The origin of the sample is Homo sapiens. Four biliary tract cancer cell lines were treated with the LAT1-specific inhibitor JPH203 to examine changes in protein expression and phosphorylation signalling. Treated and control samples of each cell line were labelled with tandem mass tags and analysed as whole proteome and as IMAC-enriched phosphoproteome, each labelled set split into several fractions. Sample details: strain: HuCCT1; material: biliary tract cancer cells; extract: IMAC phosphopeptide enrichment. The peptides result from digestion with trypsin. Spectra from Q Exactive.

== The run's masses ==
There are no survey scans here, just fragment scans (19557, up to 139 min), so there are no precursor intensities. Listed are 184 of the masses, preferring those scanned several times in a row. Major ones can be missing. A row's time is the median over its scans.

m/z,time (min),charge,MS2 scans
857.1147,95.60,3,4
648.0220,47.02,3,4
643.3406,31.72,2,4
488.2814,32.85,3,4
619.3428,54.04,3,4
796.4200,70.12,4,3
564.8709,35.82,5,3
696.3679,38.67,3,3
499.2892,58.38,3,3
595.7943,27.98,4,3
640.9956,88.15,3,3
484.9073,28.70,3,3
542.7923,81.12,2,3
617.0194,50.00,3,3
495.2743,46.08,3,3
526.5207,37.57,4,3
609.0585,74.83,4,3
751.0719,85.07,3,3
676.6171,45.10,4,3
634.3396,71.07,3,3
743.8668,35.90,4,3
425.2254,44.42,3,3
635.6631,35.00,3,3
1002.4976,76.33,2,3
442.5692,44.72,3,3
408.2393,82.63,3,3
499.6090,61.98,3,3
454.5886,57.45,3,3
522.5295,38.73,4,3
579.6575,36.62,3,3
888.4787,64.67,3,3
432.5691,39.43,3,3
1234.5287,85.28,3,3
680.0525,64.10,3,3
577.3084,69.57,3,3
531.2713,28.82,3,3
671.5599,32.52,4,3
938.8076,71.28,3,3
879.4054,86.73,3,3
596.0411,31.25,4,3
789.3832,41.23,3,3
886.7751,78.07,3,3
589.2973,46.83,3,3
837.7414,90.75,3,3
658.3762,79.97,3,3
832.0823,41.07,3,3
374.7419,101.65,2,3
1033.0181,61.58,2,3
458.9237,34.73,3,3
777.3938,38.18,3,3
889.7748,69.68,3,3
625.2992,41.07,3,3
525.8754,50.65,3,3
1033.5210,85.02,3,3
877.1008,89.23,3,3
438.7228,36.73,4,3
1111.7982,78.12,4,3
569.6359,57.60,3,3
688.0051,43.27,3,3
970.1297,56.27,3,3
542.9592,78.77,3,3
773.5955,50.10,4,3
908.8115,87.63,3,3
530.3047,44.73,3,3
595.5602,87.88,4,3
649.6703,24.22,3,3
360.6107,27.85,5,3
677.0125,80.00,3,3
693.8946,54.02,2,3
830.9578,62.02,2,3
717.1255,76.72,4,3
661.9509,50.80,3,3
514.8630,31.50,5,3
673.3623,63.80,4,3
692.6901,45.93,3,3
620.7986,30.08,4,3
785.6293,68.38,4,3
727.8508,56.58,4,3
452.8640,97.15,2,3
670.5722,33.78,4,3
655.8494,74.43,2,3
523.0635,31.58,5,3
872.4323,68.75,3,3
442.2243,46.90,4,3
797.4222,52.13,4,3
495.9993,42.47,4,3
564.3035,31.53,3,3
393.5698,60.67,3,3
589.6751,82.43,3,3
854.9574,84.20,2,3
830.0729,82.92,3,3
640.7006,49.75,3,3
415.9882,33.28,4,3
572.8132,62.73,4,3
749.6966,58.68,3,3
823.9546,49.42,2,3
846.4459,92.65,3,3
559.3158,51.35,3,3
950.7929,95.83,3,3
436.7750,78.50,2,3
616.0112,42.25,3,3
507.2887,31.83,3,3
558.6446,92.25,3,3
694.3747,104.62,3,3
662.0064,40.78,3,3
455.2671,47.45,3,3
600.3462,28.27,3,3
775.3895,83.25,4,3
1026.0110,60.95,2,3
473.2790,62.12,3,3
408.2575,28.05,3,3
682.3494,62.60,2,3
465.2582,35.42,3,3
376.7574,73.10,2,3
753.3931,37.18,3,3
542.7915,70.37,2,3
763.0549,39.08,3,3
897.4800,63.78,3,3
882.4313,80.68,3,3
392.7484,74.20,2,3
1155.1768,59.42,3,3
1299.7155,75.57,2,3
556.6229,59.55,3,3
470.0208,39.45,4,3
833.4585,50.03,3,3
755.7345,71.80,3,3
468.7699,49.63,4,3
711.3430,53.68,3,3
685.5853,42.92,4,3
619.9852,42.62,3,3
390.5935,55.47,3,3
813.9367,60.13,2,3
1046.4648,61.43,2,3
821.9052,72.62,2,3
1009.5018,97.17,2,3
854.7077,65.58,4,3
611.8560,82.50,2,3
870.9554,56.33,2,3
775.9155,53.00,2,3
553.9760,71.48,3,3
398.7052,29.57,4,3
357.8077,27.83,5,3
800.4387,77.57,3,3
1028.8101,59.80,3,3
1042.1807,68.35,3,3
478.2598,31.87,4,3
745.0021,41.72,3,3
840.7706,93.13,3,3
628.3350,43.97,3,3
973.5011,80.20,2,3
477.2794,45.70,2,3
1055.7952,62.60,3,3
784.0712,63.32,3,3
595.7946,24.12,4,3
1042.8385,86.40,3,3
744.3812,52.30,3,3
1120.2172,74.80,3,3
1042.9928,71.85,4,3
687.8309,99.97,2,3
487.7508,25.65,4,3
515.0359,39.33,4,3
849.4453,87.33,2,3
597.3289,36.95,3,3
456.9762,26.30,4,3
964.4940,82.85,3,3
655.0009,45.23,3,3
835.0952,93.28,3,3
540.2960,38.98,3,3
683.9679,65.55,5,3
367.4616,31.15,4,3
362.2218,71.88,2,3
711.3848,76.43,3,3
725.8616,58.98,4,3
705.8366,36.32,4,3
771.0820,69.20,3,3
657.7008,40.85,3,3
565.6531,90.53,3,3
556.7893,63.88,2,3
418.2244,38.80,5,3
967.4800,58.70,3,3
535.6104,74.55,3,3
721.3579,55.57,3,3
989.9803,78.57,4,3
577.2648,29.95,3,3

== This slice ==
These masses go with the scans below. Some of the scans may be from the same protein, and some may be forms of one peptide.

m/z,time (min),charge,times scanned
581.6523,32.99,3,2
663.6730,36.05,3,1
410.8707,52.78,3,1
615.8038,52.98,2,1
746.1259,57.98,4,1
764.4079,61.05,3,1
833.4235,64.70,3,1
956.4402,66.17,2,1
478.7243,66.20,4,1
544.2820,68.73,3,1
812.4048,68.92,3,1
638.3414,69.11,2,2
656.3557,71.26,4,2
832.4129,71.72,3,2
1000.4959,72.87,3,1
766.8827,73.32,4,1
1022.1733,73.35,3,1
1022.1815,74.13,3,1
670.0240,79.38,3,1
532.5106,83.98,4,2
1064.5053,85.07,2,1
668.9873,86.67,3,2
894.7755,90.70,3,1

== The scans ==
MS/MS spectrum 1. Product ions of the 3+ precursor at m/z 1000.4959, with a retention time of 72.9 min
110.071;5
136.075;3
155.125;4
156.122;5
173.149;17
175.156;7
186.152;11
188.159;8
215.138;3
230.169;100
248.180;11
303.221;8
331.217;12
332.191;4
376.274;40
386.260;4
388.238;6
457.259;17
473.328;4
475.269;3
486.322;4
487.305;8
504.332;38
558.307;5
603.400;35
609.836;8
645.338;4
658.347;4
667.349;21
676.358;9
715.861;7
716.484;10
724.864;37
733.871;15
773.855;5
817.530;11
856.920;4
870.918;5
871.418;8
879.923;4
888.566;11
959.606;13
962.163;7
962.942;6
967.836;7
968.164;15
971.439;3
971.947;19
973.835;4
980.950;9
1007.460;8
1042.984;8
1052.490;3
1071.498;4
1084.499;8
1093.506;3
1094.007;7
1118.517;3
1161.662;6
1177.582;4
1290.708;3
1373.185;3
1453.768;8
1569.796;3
Leading candidate: (tmt)-TGST(ph)SSK(tmt)EDDYESDAATIVQK(tmt)
Probability correct: 45%
Alternatives: (tmt)-TGSTS(ph)SK(tmt)EDDYESDAATIVQK(tmt), probability 25%; (tmt)-TGS(ph)TSSK(tmt)EDDYESDAATIVQK(tmt), probability 20%; (tmt)-TGSTSS(ph)K(tmt)EDDYESDAATIVQK(tmt), probability 10%
Labelled peaks (first sequence): 136.075 is Y immonium, 215.138 is TI internal, 230.169 is tag ion, 303.221 is a1, 331.217 is b1, 376.274 is y1, 388.238 is b2, 457.259 is b3-H2O, 475.269 is b3, 486.322 is y2-H2O, 487.305 is y2-NH3, 504.332 is y2, 558.307 is b4-H3PO4, 603.400 is y3, 609.836 is b8-H3PO4²⁺, 645.338 is b5-H3PO4, 667.349 is b9-H3PO4²⁺, 716.484 is y4, 724.864 is b10-H3PO4²⁺, 773.855 is b10²⁺, 817.530 is y5, 870.918 is b12-H3PO4²⁺, 871.418 is y19³⁺, 888.566 is y6, 959.606 is y7, 967.836 is p-H3PO4³⁺, 968.164 is p-H3PO4³⁺ isotope, 971.947 is b14-H3PO4²⁺, 1007.460 is b15-H3PO4²⁺, 1042.984 is b16-H3PO4²⁺, 1093.506 is b17-H3PO4²⁺, 1094.007 is b17-H3PO4²⁺ isotope, 1161.662 is y9, 1290.708 is y10, 1453.768 is y11

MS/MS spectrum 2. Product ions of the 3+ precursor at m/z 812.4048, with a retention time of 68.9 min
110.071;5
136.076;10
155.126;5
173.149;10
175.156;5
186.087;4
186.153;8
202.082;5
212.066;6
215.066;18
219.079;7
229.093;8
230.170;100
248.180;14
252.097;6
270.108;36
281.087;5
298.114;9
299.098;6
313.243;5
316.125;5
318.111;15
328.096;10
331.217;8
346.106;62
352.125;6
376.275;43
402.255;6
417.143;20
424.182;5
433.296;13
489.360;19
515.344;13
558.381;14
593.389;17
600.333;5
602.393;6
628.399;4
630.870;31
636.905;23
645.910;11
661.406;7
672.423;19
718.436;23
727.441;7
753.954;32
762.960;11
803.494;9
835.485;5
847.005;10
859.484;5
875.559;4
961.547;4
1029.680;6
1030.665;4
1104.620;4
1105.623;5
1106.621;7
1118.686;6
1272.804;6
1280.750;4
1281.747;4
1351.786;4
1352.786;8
Leading candidate: (ac)-GDMANNSVAYSGVK(tmt)NS(ph)LK(tmt)
Probability correct: 99%
Labelled peaks: 136.076 is Y immonium, 186.087 is AN internal, 202.082 is NS internal, 215.066 is b2, 229.093 is NN internal, 230.170 is tag ion, 281.087 is S(ph)L internal, 298.114 is NNS-H2O internal, 316.125 is NNS internal, 318.111 is a3, 328.096 is b3-H2O, 346.106 is b3, 376.275 is y1, 417.143 is b4, 489.360 is y2, 515.344 is y5-H3PO4²⁺, 558.381 is y3-H3PO4, 593.389 is y7-H3PO4²⁺, 628.399 is GVK(tmt)N internal, 636.905 is y8-H3PO4²⁺, 672.423 is y4-H3PO4, 718.436 is y9-H3PO4²⁺, 753.954 is y10-H3PO4²⁺, 803.494 is y11-H3PO4²⁺, 847.005 is y12-H3PO4²⁺, 1029.680 is y5-H3PO4, 1272.804 is y8-H3PO4

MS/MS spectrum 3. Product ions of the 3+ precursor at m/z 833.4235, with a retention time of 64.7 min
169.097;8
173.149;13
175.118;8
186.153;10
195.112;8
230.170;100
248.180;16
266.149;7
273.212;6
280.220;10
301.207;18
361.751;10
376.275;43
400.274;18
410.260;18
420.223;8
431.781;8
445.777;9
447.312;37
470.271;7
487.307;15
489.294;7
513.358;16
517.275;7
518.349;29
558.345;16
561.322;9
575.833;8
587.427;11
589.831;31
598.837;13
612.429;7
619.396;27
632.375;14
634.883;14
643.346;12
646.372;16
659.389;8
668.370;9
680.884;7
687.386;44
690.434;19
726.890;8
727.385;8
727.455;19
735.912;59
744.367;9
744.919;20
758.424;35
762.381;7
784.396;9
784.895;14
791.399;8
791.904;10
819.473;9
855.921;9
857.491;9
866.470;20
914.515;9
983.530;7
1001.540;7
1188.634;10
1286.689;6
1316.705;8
Leading candidate: (tmt)-K(tmt)YS(ph)ASSGGLC(cam)EEATAAK(tmt) picked at isotope +1
Probability correct: 99%
Labelled peaks: 230.170 is tag ion, 376.275 is y1, 410.260 is b3-H3PO4²⁺, 445.777 is b4-H3PO4²⁺, 447.312 is y2, 489.294 is b5-H3PO4²⁺, 518.349 is y3, 561.322 is b7-H3PO4²⁺, 587.427 is b1, 589.831 is b8-H3PO4²⁺, 619.396 is y4, 646.372 is b9-H3PO4²⁺, 690.434 is y5, 819.473 is y6

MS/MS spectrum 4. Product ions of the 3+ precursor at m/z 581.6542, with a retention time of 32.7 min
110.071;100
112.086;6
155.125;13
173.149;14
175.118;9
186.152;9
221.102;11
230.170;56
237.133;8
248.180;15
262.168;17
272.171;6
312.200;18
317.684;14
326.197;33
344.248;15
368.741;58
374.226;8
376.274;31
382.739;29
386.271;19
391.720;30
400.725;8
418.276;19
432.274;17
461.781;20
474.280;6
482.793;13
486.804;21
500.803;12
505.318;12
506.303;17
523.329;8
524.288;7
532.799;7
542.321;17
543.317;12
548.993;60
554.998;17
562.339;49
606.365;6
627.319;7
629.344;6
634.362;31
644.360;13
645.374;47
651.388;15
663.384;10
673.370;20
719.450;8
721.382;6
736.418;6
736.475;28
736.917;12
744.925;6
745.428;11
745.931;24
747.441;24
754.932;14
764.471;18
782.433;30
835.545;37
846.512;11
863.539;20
Leading candidate: (tmt)-RHQLVHT(ph)GEK(tmt)
Probability correct: 90%
Labelled peaks: 110.071 is H immonium, 112.086 is R-NH3 immonium, 230.170 is tag ion, 237.133 is VH internal, 262.168 is b2²⁺, 317.684 is b3-NH3²⁺, 326.197 is b3²⁺, 374.226 is b4-NH3²⁺, 376.274 is y1, 382.739 is b4²⁺, 386.271 is b1, 391.720 is y5-H3PO4²⁺, 432.274 is b5²⁺, 500.803 is b6²⁺, 505.318 is y2, 506.303 is b2-NH3, 523.329 is b2, 542.321 is b7-H3PO4²⁺, 548.993 is p-H3PO4³⁺, 562.339 is y3, 634.362 is b3-NH3, 645.374 is y4-H3PO4, 651.388 is b3, 736.475 is a4, 747.441 is b4-NH3, 764.471 is b4, 782.433 is y5-H3PO4, 835.545 is a5, 846.512 is b5-NH3, 863.539 is b5

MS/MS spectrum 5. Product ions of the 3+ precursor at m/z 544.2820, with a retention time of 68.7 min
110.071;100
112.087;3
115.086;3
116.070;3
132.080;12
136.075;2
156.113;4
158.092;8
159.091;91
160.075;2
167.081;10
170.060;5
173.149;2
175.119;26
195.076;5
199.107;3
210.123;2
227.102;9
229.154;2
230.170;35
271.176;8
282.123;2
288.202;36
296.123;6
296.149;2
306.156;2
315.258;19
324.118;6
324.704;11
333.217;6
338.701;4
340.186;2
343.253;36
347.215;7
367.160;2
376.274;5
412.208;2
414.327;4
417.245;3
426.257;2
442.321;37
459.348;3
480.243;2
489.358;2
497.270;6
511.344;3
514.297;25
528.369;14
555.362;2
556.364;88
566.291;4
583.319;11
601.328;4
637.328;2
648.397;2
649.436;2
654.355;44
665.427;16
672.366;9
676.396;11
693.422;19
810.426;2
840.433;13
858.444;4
Leading candidate: (tmt)-IVNHWAS(ph)PELR
Probability correct: 99%
Labelled peaks: 110.071 is H immonium, 112.087 is R-NH3 immonium, 158.092 is y1-NH3, 159.091 is W immonium, 175.119 is y1, 199.107 is PE-CO internal, 227.102 is PE internal, 230.170 is tag ion, 271.176 is y2-NH3, 288.202 is y2, 315.258 is a1, 338.701 is b4-NH3²⁺, 340.186 is PEL internal, 343.253 is b1, 347.215 is b4²⁺, 414.327 is a2, 417.245 is y3, 442.321 is b2, 497.270 is y4-NH3, 514.297 is y4, 528.369 is a3, 556.364 is b3, 583.319 is y5-H3PO4, 654.355 is y6-H3PO4, 665.427 is a4, 676.396 is b4-NH3, 693.422 is b4, 840.433 is y7-H3PO4

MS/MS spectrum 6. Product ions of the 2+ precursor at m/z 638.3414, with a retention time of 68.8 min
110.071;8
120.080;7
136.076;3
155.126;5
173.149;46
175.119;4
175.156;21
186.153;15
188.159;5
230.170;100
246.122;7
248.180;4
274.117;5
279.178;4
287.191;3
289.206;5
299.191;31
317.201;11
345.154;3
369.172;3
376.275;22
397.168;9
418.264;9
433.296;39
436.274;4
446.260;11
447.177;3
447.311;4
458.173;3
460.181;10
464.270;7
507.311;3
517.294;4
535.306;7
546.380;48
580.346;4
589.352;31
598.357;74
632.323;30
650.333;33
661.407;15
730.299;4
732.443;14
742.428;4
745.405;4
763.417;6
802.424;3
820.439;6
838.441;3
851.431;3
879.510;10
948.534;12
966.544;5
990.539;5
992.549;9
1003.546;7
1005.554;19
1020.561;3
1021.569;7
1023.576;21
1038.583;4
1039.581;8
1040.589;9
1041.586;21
Leading candidate: (tmt)-S(ph)FADIGK(tmt)
Probability correct: 99%
Labelled peaks: 120.080 is F immonium, 230.170 is tag ion, 369.172 is a1, 376.275 is y1, 397.168 is b1, 433.296 is y2, 446.260 is b2-H3PO4, 517.294 is b3-H3PO4, 546.380 is y3, 589.352 is p-H3PO4²⁺, 632.323 is b4-H3PO4, 661.407 is y4, 730.299 is b4, 732.443 is y5, 745.405 is b5-H3PO4, 802.424 is b6-H3PO4, 879.510 is y6

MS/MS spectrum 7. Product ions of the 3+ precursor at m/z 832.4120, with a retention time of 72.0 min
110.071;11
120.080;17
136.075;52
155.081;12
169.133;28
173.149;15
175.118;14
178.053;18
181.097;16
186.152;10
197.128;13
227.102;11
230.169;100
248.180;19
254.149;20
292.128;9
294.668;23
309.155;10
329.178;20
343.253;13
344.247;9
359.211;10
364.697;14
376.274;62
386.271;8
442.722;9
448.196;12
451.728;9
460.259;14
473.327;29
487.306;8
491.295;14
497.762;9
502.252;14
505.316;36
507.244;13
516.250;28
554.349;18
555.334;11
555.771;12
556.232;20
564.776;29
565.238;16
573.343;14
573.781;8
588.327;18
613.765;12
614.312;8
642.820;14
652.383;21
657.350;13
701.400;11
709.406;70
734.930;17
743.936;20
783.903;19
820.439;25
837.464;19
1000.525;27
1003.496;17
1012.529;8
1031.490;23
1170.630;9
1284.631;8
Leading candidate: (tmt)-RSDS(ph)ASSEPVGIYQGFEK(tmt)
Probability correct: 98%
Labelled peaks: 120.080 is F immonium, 136.075 is Y immonium, 169.133 is PV-CO internal, 197.128 is PV internal, 227.102 is EP internal, 230.169 is tag ion, 254.149 is PVG internal, 292.128 is YQ internal, 294.668 is b3²⁺, 329.178 is b4-H3PO4²⁺, 364.697 is b5-H3PO4²⁺, 376.274 is y1, 386.271 is b1, 448.196 is b6-H2O²⁺, 451.728 is b7-H3PO4²⁺, 487.306 is y2-H2O, 505.316 is y2, 516.250 is b8-H3PO4²⁺, 556.232 is b8-H2O²⁺, 564.776 is b9-H3PO4²⁺, 565.238 is b8²⁺, 588.327 is b3, 613.765 is b9²⁺, 614.312 is b10-H3PO4²⁺, 642.820 is b11-H3PO4²⁺, 652.383 is y3, 657.350 is b4-H3PO4, 709.406 is y4, 820.439 is y5-NH3, 837.464 is y5, 1000.525 is y6, 1031.490 is b8-H3PO4, 1170.630 is y8, 1284.631 is b11-H3PO4

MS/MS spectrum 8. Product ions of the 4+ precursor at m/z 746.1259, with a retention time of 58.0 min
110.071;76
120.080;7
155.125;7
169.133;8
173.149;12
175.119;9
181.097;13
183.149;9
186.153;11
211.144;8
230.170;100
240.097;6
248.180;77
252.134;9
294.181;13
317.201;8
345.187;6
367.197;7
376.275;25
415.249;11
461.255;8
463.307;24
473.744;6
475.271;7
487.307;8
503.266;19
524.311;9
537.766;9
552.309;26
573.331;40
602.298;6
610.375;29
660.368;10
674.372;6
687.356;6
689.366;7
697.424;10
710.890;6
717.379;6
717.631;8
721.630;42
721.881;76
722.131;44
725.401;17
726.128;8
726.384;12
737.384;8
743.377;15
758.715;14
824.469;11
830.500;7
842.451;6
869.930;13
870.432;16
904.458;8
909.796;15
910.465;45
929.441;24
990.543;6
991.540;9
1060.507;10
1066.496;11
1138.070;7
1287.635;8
Leading candidate: (tmt)-SGEIK(tmt)GN(deam)GS(ph)GGSRENSTVDFSK(tmt)
Probability correct: 80%
Labelled peaks: 120.080 is F immonium, 230.170 is tag ion, 317.201 is b1, 376.275 is y1, 463.307 is y2, 475.271 is a3, 487.307 is b5²⁺, 503.266 is b3, 573.331 is b7²⁺, 610.375 is y3, 721.630 is p-H3PO4⁴⁺, 721.881 is p-H3PO4⁴⁺ isotope, 722.131 is p-H3PO4⁴⁺ 2nd isotope, 725.401 is y4, 824.469 is y5, 869.930 is y15-H3PO4²⁺, 870.432 is y15-H3PO4²⁺ isotope

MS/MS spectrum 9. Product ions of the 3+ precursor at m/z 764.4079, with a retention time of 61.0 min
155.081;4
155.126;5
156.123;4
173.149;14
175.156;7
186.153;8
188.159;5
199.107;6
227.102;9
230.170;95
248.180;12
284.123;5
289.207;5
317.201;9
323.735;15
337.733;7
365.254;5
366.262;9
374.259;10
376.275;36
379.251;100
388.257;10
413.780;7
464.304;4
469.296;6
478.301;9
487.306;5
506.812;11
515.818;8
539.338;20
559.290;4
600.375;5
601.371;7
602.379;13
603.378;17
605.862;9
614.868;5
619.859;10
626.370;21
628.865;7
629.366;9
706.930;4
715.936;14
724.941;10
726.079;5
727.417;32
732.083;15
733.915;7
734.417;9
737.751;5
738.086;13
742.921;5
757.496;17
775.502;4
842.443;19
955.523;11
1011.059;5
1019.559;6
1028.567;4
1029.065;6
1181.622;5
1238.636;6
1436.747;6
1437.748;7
Leading candidate: (tmt)-SK(tmt)T(ph)PTGPELDTSYK(tmt)
Probability correct: 90%
Alternatives: (tmt)-SK(tmt)TPT(ph)GPELDTSYK(tmt), probability 10%
Labelled peaks (first sequence): 155.081 is GP internal, 199.107 is PT internal, 227.102 is PE internal, 230.170 is tag ion, 284.123 is GPE internal, 289.207 is a1, 317.201 is b1, 337.733 is b2²⁺, 376.275 is y1, 379.251 is b3-H3PO4²⁺, 478.301 is b5-H3PO4²⁺, 506.812 is b6-H3PO4²⁺, 539.338 is y2, 619.859 is b8-H3PO4²⁺, 626.370 is y3, 727.417 is y4, 733.915 is b10-H3PO4²⁺, 734.417 is b10-H3PO4²⁺ isotope, 757.496 is b3-H3PO4, 842.443 is y5, 955.523 is y6, 1181.622 is y8, 1238.636 is y9, 1436.747 is y11, 1437.748 is y11 isotope

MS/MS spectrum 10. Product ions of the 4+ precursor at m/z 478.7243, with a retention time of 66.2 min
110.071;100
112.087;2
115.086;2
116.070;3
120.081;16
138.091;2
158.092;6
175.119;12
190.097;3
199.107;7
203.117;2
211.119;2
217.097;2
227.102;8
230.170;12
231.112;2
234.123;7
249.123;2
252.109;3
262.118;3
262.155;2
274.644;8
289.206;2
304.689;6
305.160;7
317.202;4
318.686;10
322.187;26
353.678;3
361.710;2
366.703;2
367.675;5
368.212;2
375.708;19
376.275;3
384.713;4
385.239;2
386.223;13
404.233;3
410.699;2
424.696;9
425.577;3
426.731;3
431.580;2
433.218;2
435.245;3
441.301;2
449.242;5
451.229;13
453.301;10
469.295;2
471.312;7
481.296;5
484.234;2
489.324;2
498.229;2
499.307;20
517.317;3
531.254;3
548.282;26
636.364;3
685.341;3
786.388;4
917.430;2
Leading candidate: (tmt)-SS(ph)IHNFMTHPEFR
Probability correct: 90%
Alternatives: (tmt)-S(ph)SIHNFMTHPEFR, probability 5%
Labelled peaks (first sequence): 110.071 is H immonium, 112.087 is R-NH3 immonium, 120.081 is F immonium, 158.092 is y1-NH3, 175.119 is y1, 199.107 is PE-CO internal, 227.102 is PE internal, 230.170 is tag ion, 234.123 is NF-CO internal, 252.109 is HN internal, 262.118 is NF internal, 274.644 is y4²⁺, 289.206 is a1, 305.160 is y2-NH3, 317.202 is b1, 318.686 is b4-H3PO4²⁺, 322.187 is y2, 367.675 is b4²⁺, 375.708 is b5-H3PO4²⁺, 386.223 is b2-H3PO4, 424.696 is b5²⁺, 433.218 is y3-H2O, 449.242 is b6-H3PO4²⁺, 451.229 is y3, 498.229 is b6²⁺, 499.307 is b3-H3PO4, 531.254 is y4-NH3, 548.282 is y4, 636.364 is b4-H3PO4, 685.341 is y5, 786.388 is y6, 917.430 is y7

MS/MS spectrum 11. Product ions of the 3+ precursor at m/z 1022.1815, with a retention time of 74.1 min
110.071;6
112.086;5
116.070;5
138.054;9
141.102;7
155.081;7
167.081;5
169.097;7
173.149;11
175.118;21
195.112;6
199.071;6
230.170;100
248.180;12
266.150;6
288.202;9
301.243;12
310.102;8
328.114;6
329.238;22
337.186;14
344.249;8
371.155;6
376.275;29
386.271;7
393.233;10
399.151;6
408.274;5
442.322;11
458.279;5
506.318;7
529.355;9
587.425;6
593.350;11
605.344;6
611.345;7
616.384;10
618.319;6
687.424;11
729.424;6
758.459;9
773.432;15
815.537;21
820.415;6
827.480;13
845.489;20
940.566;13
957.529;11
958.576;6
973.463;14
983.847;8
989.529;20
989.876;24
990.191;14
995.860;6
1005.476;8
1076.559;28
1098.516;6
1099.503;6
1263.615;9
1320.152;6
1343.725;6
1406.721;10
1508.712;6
Leading candidate: (tmt)-VLSSAASLPGSELPSSRPEGS(ph)QGGELSR
Probability correct: 35%
Alternatives: (tmt)-VLSSAASLPGS(ph)ELPSSRPEGSQGGELSR, probability 20%; (tmt)-VLSSAASLPGSELPSS(ph)RPEGSQGGELSR, probability 20%; (tmt)-VLSSAASLPGSELPS(ph)SRPEGSQGGELSR, probability 15%
Labelled peaks (first sequence): 112.086 is R-NH3 immonium, 175.118 is y1, 230.170 is tag ion, 301.243 is a1, 329.238 is b1, 371.155 is PGSE internal, 442.322 is b2, 529.355 is b3, 616.384 is b4, 618.319 is y6, 687.424 is b5, 758.459 is b6, 827.480 is b7-H2O, 845.489 is b7, 940.566 is b8-H2O, 958.576 is b8, 1098.516 is y11-H3PO4

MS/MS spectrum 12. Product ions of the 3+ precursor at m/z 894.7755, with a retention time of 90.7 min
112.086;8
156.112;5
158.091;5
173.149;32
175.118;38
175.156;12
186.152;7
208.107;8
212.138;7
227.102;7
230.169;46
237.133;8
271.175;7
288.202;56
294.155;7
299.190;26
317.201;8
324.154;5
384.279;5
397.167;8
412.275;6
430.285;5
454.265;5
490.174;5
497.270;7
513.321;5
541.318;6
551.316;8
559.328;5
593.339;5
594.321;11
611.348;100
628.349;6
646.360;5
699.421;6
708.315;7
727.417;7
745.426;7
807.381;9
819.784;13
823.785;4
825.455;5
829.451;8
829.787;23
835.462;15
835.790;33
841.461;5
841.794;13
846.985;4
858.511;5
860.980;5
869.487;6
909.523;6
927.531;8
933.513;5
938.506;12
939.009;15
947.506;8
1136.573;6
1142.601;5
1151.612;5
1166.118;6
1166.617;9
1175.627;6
Leading candidate: (tmt)-SLESVLS(ph)LGPRPTGGGSS(ph)PPEIR
Probability correct: 65%
Alternatives: (tmt)-SLESVLSLGPRPTGGGS(ph)S(ph)PPEIR, probability 15%; (tmt)-SLESVLS(ph)LGPRPTGGGS(ph)SPPEIR, probability 5%
Labelled peaks (first sequence): 112.086 is R-NH3 immonium, 158.091 is y1-NH3, 175.118 is y1, 227.102 is PE internal, 230.169 is tag ion, 271.175 is y2-NH3, 288.202 is y2, 317.201 is b1, 324.154 is PPE internal, 412.275 is b2-H2O, 430.285 is b2, 497.270 is y4-NH3, 541.318 is b3-H2O, 559.328 is b3, 593.339 is y5-H2O, 594.321 is y5-NH3, 611.348 is y5, 628.349 is b4-H2O, 646.360 is b4, 727.417 is b5-H2O, 745.426 is b5, 858.511 is b6, 927.531 is b7-H3PO4, 1136.573 is y12-H3PO4

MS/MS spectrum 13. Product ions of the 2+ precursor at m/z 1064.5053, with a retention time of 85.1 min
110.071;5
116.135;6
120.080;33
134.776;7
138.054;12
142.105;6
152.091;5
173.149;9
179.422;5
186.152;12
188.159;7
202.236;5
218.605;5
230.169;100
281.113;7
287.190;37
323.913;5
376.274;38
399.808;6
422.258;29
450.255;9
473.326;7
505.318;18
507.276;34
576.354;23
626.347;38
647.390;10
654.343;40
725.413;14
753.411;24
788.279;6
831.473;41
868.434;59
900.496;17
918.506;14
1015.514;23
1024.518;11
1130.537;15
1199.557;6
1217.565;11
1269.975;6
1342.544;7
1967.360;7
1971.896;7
Leading candidate: (tmt)-GYGFVDFDSPS(ph)AAQ(deam)K(tmt)
Probability correct: 90%
Labelled peaks: 120.080 is F immonium, 230.169 is tag ion, 287.190 is b1, 376.274 is y1, 422.258 is a2, 450.255 is b2, 505.318 is y2, 507.276 is b3, 576.354 is y3, 626.347 is a4, 647.390 is y4, 654.343 is b4, 725.413 is a5, 753.411 is b5, 868.434 is b6, 900.496 is y7-H3PO4, 1015.514 is b7, 1130.537 is b8, 1199.557 is b9-H2O, 1217.565 is b9

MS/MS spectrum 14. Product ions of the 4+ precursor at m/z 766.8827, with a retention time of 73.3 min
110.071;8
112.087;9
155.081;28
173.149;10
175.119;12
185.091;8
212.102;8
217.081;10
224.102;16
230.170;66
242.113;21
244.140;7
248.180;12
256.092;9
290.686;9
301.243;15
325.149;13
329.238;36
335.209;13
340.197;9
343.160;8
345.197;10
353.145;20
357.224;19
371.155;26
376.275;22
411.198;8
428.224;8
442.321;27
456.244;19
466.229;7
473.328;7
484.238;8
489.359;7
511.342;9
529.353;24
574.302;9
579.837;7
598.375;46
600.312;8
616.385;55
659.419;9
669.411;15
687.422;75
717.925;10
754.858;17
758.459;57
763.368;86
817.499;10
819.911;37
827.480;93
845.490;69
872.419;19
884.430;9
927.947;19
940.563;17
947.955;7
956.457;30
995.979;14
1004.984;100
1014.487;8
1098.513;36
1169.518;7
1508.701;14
Leading candidate: (tmt)-VLSSAASLPGSELPSSRPEGSQGGELS(ph)R
Probability correct: 99%
Labelled peaks: 112.087 is R-NH3 immonium, 155.081 is PG internal, 175.119 is y1, 185.091 is PS internal, 217.081 is SE internal, 224.102 is PGS-H2O internal, 230.170 is tag ion, 242.113 is PGS internal, 244.140 is y2-H3PO4, 301.243 is a1, 329.238 is b1, 357.224 is y3-H3PO4, 371.155 is PGSE internal, 428.224 is PSSR internal, 442.321 is b2, 484.238 is PGSEL internal, 511.342 is b3-H2O, 529.353 is b3, 598.375 is b4-H2O, 600.312 is y6-H3PO4, 616.385 is b4, 669.411 is b5-H2O, 687.422 is b5, 758.459 is b6, 763.368 is y15-H3PO4²⁺, 817.499 is a7, 819.911 is y16-H3PO4²⁺, 827.480 is b7-H2O, 845.490 is b7, 872.419 is y9-H3PO4, 884.430 is y17-H3PO4²⁺, 927.947 is y18-H3PO4²⁺, 940.563 is b8-H2O, 956.457 is y19-H3PO4²⁺, 1004.984 is y20-H3PO4²⁺, 1098.513 is y11-H3PO4

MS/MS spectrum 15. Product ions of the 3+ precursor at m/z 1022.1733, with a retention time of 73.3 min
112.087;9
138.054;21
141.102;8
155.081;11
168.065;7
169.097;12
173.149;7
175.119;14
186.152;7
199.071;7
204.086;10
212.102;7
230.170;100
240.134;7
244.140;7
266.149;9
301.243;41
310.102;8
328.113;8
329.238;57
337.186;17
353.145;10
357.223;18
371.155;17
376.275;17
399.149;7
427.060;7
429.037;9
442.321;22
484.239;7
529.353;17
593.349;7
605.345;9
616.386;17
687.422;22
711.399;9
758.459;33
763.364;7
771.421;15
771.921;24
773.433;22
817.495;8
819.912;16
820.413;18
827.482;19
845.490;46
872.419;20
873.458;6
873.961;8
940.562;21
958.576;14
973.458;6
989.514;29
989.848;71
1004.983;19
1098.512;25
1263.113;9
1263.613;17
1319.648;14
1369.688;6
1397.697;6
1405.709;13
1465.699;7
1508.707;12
Same neutral mass as scan 14, in a different charge state and at about the same time. Recurring here: that scan's b1, b2, b3, b4, b5, b6, b7 and y1.
Leading candidate: (tmt)-VLSSAASLPGSELPSSRPEGSQGGELS(ph)R
Probability correct: 98%
Labelled peaks: 112.087 is R-NH3 immonium, 155.081 is PG internal, 175.119 is y1, 230.170 is tag ion, 244.140 is y2-H3PO4, 301.243 is a1, 329.238 is b1, 357.223 is y3-H3PO4, 371.155 is PGSE internal, 442.321 is b2, 484.239 is PGSEL internal, 529.353 is b3, 616.386 is b4, 687.422 is b5, 758.459 is b6, 763.364 is y15-H3PO4²⁺, 817.495 is a7, 819.912 is y16-H3PO4²⁺, 820.413 is y16-H3PO4²⁺ isotope, 827.482 is b7-H2O, 845.490 is b7, 872.419 is y9-H3PO4, 940.562 is b8-H2O, 958.576 is b8, 989.514 is p-H3PO4³⁺, 989.848 is p-H3PO4³⁺ isotope, 1004.983 is y20-H3PO4²⁺, 1098.512 is y11-H3PO4, 1263.113 is y26-H3PO4²⁺, 1263.613 is y26-H3PO4²⁺ isotope, 1319.648 is y27-H3PO4²⁺

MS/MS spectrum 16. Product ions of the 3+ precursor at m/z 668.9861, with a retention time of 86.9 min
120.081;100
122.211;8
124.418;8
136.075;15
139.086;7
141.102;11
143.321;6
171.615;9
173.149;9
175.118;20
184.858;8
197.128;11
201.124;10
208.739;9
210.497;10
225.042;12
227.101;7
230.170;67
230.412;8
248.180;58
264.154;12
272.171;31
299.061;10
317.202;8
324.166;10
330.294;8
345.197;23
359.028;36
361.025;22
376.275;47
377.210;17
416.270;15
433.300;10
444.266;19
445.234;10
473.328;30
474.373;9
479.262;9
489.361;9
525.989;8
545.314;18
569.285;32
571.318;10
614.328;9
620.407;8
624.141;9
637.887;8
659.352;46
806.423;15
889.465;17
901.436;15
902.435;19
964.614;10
Leading candidate: (tmt)-DVTNFTVGGFAPMS(ph)PR
Probability correct: 98%
Labelled peaks: 120.081 is F immonium, 175.118 is y1, 230.170 is tag ion, 272.171 is y2, 317.202 is a1, 345.197 is b1, 416.270 is a2, 444.266 is b2, 545.314 is b3, 569.285 is y5-H3PO4, 659.352 is b4, 806.423 is b5, 889.465 is b6-H2O, 901.436 is y9-H3PO4

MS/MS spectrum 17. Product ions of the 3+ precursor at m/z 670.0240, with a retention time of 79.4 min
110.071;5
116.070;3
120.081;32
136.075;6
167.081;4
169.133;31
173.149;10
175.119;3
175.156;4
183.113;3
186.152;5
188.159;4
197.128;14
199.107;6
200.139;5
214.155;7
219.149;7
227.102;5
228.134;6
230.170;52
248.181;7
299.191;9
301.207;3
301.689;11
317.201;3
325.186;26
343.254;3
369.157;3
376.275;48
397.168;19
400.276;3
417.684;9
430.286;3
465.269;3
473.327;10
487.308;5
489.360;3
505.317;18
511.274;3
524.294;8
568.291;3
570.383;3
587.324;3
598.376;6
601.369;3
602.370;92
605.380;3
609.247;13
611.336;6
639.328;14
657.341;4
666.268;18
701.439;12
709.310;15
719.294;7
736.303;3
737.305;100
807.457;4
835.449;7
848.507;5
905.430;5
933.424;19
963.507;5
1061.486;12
Leading candidate: (tmt)-S(ph)PDGAPVQVFVPEK(tmt)
Probability correct: 99%
Labelled peaks: 120.081 is F immonium, 169.133 is PV-CO internal, 197.128 is PV internal, 199.107 is PE-CO internal, 200.139 is VQ-CO internal, 227.102 is PE internal, 228.134 is VQ internal, 230.170 is tag ion, 301.689 is y3²⁺, 325.186 is PVQ internal, 376.275 is y1, 397.168 is b1, 487.308 is y2-H2O, 505.317 is y2, 511.274 is b3-H3PO4, 568.291 is b4-H3PO4, 602.370 is y3, 609.247 is b3, 639.328 is b5-H3PO4, 666.268 is b4, 701.439 is y4, 709.310 is a5, 719.294 is b5-H2O, 737.305 is b5, 835.449 is b7-H3PO4, 848.507 is y5, 905.430 is a7, 933.424 is b7, 963.507 is b8-H3PO4, 1061.486 is b8

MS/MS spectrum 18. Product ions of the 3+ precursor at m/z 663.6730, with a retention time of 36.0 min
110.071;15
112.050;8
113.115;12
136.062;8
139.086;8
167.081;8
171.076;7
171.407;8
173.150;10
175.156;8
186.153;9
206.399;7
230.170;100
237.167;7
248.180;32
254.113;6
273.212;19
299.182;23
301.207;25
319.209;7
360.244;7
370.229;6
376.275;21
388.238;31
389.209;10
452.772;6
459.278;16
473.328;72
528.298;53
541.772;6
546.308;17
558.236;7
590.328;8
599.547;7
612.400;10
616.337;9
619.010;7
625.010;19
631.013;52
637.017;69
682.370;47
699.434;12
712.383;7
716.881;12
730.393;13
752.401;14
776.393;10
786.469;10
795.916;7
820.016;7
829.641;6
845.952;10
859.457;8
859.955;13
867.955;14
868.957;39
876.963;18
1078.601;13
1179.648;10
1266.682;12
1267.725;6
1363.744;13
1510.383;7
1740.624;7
Leading candidate: (tmt)-ASAS(ph)PSTSSTSSRPK(tmt)
Probability correct: 95%
Labelled peaks: 230.170 is tag ion, 237.167 is y2²⁺, 273.212 is a1, 301.207 is b1, 360.244 is a2, 370.229 is b2-H2O, 376.275 is y1, 388.238 is b2, 452.772 is y6²⁺, 459.278 is b3, 473.328 is y2, 528.298 is b4-H3PO4, 590.328 is y9²⁺, 612.400 is y3-NH3, 631.013 is p-H3PO4³⁺, 682.370 is y11²⁺, 699.434 is y4-NH3, 712.383 is b6-H3PO4, 716.881 is y12-H3PO4²⁺, 752.401 is y13-H3PO4²⁺, 786.469 is y5-NH3, 795.916 is y14-H3PO4²⁺, 1078.601 is y8, 1179.648 is y9, 1266.682 is y10, 1363.744 is y11

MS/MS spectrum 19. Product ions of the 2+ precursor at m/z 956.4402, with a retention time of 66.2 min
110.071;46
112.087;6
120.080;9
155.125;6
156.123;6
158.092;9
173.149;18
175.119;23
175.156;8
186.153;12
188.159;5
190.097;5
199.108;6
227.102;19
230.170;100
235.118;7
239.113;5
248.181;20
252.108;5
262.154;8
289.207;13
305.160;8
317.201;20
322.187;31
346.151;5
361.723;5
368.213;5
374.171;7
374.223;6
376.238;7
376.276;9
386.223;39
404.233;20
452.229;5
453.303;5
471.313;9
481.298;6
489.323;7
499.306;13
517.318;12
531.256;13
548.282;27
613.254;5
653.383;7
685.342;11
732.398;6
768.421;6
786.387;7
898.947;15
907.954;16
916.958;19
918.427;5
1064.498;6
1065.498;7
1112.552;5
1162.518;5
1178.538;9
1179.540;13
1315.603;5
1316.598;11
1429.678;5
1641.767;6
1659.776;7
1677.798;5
The same neutral mass as scan 10, in a different charge state and at about the same time. The peaks in common include scan 10's b1, y1, y2, y4, y5 and y6.
Leading candidate: (tmt)-SS(ph)IHNFMTHPEFR
Probability correct: 98%
Labelled peaks: 110.071 is H immonium, 112.087 is R-NH3 immonium, 120.080 is F immonium, 158.092 is y1-NH3, 175.119 is y1, 230.170 is tag ion, 289.207 is a1, 305.160 is y2-NH3, 317.201 is b1, 322.187 is y2, 374.171 is PEF internal, 386.223 is b2-H3PO4, 499.306 is b3-H3PO4, 531.256 is y4-NH3, 548.282 is y4, 685.342 is y5, 786.387 is y6, 1064.498 is y8, 1065.498 is y8 isotope, 1178.538 is y9, 1179.540 is y9 isotope, 1315.603 is y10

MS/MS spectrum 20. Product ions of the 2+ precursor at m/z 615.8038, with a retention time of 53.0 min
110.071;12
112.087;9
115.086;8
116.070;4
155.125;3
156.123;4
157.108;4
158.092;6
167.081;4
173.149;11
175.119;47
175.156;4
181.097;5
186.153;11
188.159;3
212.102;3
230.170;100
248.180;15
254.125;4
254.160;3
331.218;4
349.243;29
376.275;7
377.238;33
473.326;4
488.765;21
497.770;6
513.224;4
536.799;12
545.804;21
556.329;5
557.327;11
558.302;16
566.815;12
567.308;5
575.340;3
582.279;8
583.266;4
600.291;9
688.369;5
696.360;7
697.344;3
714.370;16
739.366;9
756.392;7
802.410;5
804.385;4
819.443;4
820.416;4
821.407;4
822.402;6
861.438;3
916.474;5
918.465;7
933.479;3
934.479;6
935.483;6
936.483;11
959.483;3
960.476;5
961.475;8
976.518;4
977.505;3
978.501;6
Leading candidate: (tmt)-FPT(ph)MNRR
Probability correct: 99%
Labelled peaks: 112.087 is R-NH3 immonium, 157.108 is y1-H2O, 158.092 is y1-NH3, 175.119 is y1, 230.170 is tag ion, 331.218 is y2, 349.243 is a1, 377.238 is b1, 557.327 is b3-H3PO4, 566.815 is p-H3PO4²⁺, 688.369 is b4-H3PO4, 756.392 is y6-H3PO4, 802.410 is b5-H3PO4

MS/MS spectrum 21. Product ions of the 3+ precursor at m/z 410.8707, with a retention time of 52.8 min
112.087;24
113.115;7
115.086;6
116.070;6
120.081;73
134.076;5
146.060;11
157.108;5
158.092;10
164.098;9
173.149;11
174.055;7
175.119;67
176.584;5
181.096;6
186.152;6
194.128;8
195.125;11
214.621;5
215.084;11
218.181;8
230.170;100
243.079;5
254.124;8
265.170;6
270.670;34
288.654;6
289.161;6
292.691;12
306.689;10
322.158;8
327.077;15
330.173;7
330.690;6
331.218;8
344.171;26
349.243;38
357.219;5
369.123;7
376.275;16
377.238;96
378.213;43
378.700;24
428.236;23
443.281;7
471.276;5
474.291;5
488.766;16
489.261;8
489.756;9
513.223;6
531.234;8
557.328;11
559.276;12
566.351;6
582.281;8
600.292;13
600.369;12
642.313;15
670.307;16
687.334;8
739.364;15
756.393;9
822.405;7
Same neutral mass as scan 20, in a different charge state and at about the same time. The peaks in common include that scan's b1, y1 and y2.
Leading candidate: (tmt)-FPT(ph)MNRR
Probability correct: 99%
Labelled peaks: 112.087 is R-NH3 immonium, 120.081 is F immonium, 157.108 is y1-H2O, 158.092 is y1-NH3, 175.119 is y1, 214.621 is y3-NH3²⁺, 230.170 is tag ion, 288.654 is y4²⁺, 330.173 is y5-H3PO4²⁺, 331.218 is y2, 349.243 is a1, 377.238 is b1, 378.213 is p-H3PO4³⁺, 378.700 is y6-H3PO4²⁺, 428.236 is y3-NH3, 474.291 is b2, 557.328 is b3-H3PO4, 559.276 is y4-NH3, 756.393 is y6-H3PO4

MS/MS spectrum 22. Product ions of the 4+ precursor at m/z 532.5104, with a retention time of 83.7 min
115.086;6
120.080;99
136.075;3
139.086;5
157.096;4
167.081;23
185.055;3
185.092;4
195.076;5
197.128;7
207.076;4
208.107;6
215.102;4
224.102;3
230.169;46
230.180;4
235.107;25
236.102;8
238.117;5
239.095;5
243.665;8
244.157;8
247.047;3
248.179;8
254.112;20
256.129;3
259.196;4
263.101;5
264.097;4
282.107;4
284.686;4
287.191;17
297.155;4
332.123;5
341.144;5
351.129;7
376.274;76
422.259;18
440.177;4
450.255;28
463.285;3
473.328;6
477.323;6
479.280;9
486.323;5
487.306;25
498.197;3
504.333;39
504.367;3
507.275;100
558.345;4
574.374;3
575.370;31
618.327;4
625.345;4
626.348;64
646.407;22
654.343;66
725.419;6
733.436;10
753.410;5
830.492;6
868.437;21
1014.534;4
Compared with scan 13, this peptide measures about 0.98 Da lighter. Shared peaks include scan 13's b1, b2, b3, b4, b5, b6 and y1. Shifted by that mass: scan 13's y2 to 504.333, y3 to 575.370, y4 to 646.407.
Leading candidate: (tmt)-GYGFVDFDS(ph)PSAAQK(tmt)
Probability correct: 99%
Labelled peaks: 120.080 is F immonium, 136.075 is Y immonium, 157.096 is PS-CO internal, 167.081 is PS-H2O internal, 185.092 is PS internal, 215.102 is VD internal, 230.169 is tag ion, 235.107 is DF-CO internal, 238.117 is PSA-H2O internal, 244.157 is y2-NH3²⁺, 256.129 is PSA internal, 259.196 is a1, 263.101 is DF internal, 287.191 is b1, 376.274 is y1, 422.259 is a2, 450.255 is b2, 479.280 is a3, 486.323 is y2-H2O, 487.306 is y2-NH3, 504.333 is y2, 507.275 is b3, 558.345 is y3-NH3, 575.370 is y3, 626.348 is a4, 646.407 is y4, 654.343 is b4, 725.419 is a5, 733.436 is y5, 753.410 is b5, 830.492 is y6, 868.437 is b6, 1014.534 is y8-H3PO4

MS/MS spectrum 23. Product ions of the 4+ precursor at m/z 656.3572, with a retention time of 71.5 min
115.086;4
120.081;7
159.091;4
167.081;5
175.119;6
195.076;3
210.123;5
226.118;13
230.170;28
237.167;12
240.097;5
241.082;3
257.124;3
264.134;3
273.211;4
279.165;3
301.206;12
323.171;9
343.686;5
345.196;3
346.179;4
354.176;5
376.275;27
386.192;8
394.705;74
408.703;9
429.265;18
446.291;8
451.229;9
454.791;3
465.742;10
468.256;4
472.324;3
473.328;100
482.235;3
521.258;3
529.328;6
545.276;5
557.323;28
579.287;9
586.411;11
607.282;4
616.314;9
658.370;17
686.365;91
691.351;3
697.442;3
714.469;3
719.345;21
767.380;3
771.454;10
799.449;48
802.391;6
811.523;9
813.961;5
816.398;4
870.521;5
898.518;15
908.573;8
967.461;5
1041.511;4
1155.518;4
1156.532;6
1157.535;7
Leading candidate: (tmt)-AQQELVPPQQQAS(ph)PPQLPK(tmt)
Probability correct: 99%
Labelled peaks: 226.118 is PQ internal, 230.170 is tag ion, 237.167 is y2²⁺, 257.124 is QQ internal, 273.211 is a1, 301.206 is b1, 323.171 is PPQ internal, 354.176 is PQQ internal, 376.275 is y1, 429.265 is b2, 451.229 is PPQQ internal, 454.791 is y6²⁺, 473.328 is y2, 482.235 is PQQQ internal, 529.328 is a3, 557.323 is b3, 579.287 is PPQQQ internal, 586.411 is y3, 658.370 is a4, 686.365 is b4, 697.442 is y4-NH3, 714.469 is y4, 771.454 is a5, 799.449 is b5, 811.523 is y5, 813.961 is y13-H3PO4²⁺, 870.521 is a6, 898.518 is b6, 908.573 is y6

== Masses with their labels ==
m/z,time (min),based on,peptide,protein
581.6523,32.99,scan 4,(tmt)-RHQLVHT(ph)GEK(tmt),-
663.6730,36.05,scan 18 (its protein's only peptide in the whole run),(tmt)-ASAS(ph)PSTSSTSSRPK(tmt),PHACTR2 (rests on one peptide)
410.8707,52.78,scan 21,(tmt)-FPT(ph)MNRR,PRKCD
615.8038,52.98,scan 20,(tmt)-FPT(ph)MNRR,PRKCD
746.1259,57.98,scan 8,(tmt)-SGEIK(tmt)GN(deam)GS(ph)GGSRENSTVDFSK(tmt) (uncertain),"SLC4A7, if the peptide is right"
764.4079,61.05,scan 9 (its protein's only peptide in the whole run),(tmt)-SK(tmt)T(ph)PTGPELDTSYK(tmt) (site uncertain),SYNE1 (rests on one peptide)
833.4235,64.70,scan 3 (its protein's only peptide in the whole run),(tmt)-K(tmt)YS(ph)ASSGGLC(cam)EEATAAK(tmt) picked at isotope +1,MED13 (rests on one peptide)
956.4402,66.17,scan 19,(tmt)-SS(ph)IHNFMTHPEFR,ATP2B1
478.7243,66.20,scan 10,(tmt)-SS(ph)IHNFMTHPEFR (site uncertain),ATP2B1
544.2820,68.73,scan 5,(tmt)-IVNHWAS(ph)PELR,SEC16A
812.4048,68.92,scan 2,(ac)-GDMANNSVAYSGVK(tmt)NS(ph)LK(tmt),ATP2B1
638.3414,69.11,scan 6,(tmt)-S(ph)FADIGK(tmt),SLC4A7 (or a close relative)
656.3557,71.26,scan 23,(tmt)-AQQELVPPQQQAS(ph)PPQLPK(tmt),SEC16A
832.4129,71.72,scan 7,(tmt)-RSDS(ph)ASSEPVGIYQGFEK(tmt),PRKCD
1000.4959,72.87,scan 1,(tmt)-TGST(ph)SSK(tmt)EDDYESDAATIVQK(tmt) (site uncertain),UBR4
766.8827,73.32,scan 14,(tmt)-VLSSAASLPGSELPSSRPEGSQGGELS(ph)R,SEC16A
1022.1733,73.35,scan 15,(tmt)-VLSSAASLPGSELPSSRPEGSQGGELS(ph)R,SEC16A
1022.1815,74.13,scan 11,(tmt)-VLSSAASLPGSELPSSRPEGS(ph)QGGELSR (site uncertain),SEC16A
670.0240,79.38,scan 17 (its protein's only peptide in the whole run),(tmt)-S(ph)PDGAPVQVFVPEK(tmt),INAVA (rests on one peptide)
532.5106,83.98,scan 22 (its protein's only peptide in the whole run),(tmt)-GYGFVDFDS(ph)PSAAQK(tmt),RBMS2 (rests on one peptide)
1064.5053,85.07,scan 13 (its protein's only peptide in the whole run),(tmt)-GYGFVDFDSPS(ph)AAQ(deam)K(tmt),RBMS2 (rests on one peptide)
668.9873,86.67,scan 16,(tmt)-DVTNFTVGGFAPMS(ph)PR,SUPT5H
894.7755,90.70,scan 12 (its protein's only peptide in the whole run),(tmt)-SLESVLS(ph)LGPRPTGGGSS(ph)PPEIR (site uncertain),TNK1 (rests on one peptide)

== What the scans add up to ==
- Scans 2, 10 and 19: 2 peptides of Plasma membrane calcium-transporting ATPase 1 (ATP2B1, P20020). These scans cover residues 2-19 and 1139-1151 of its 1220 residues.
- Scans 5, 11, 14, 15 and 23: 3 peptides of Protein transport protein Sec16A (SEC16A, O15027). These scans cover residues 308-318, 1057-1075 and 2265-2292 of its 2357 residues.
- Scans 7, 20 and 21: 2 peptides of Protein kinase C delta type (PRKCD, Q05655). These scans cover residues 139-145 and 301-318 of its 676 residues.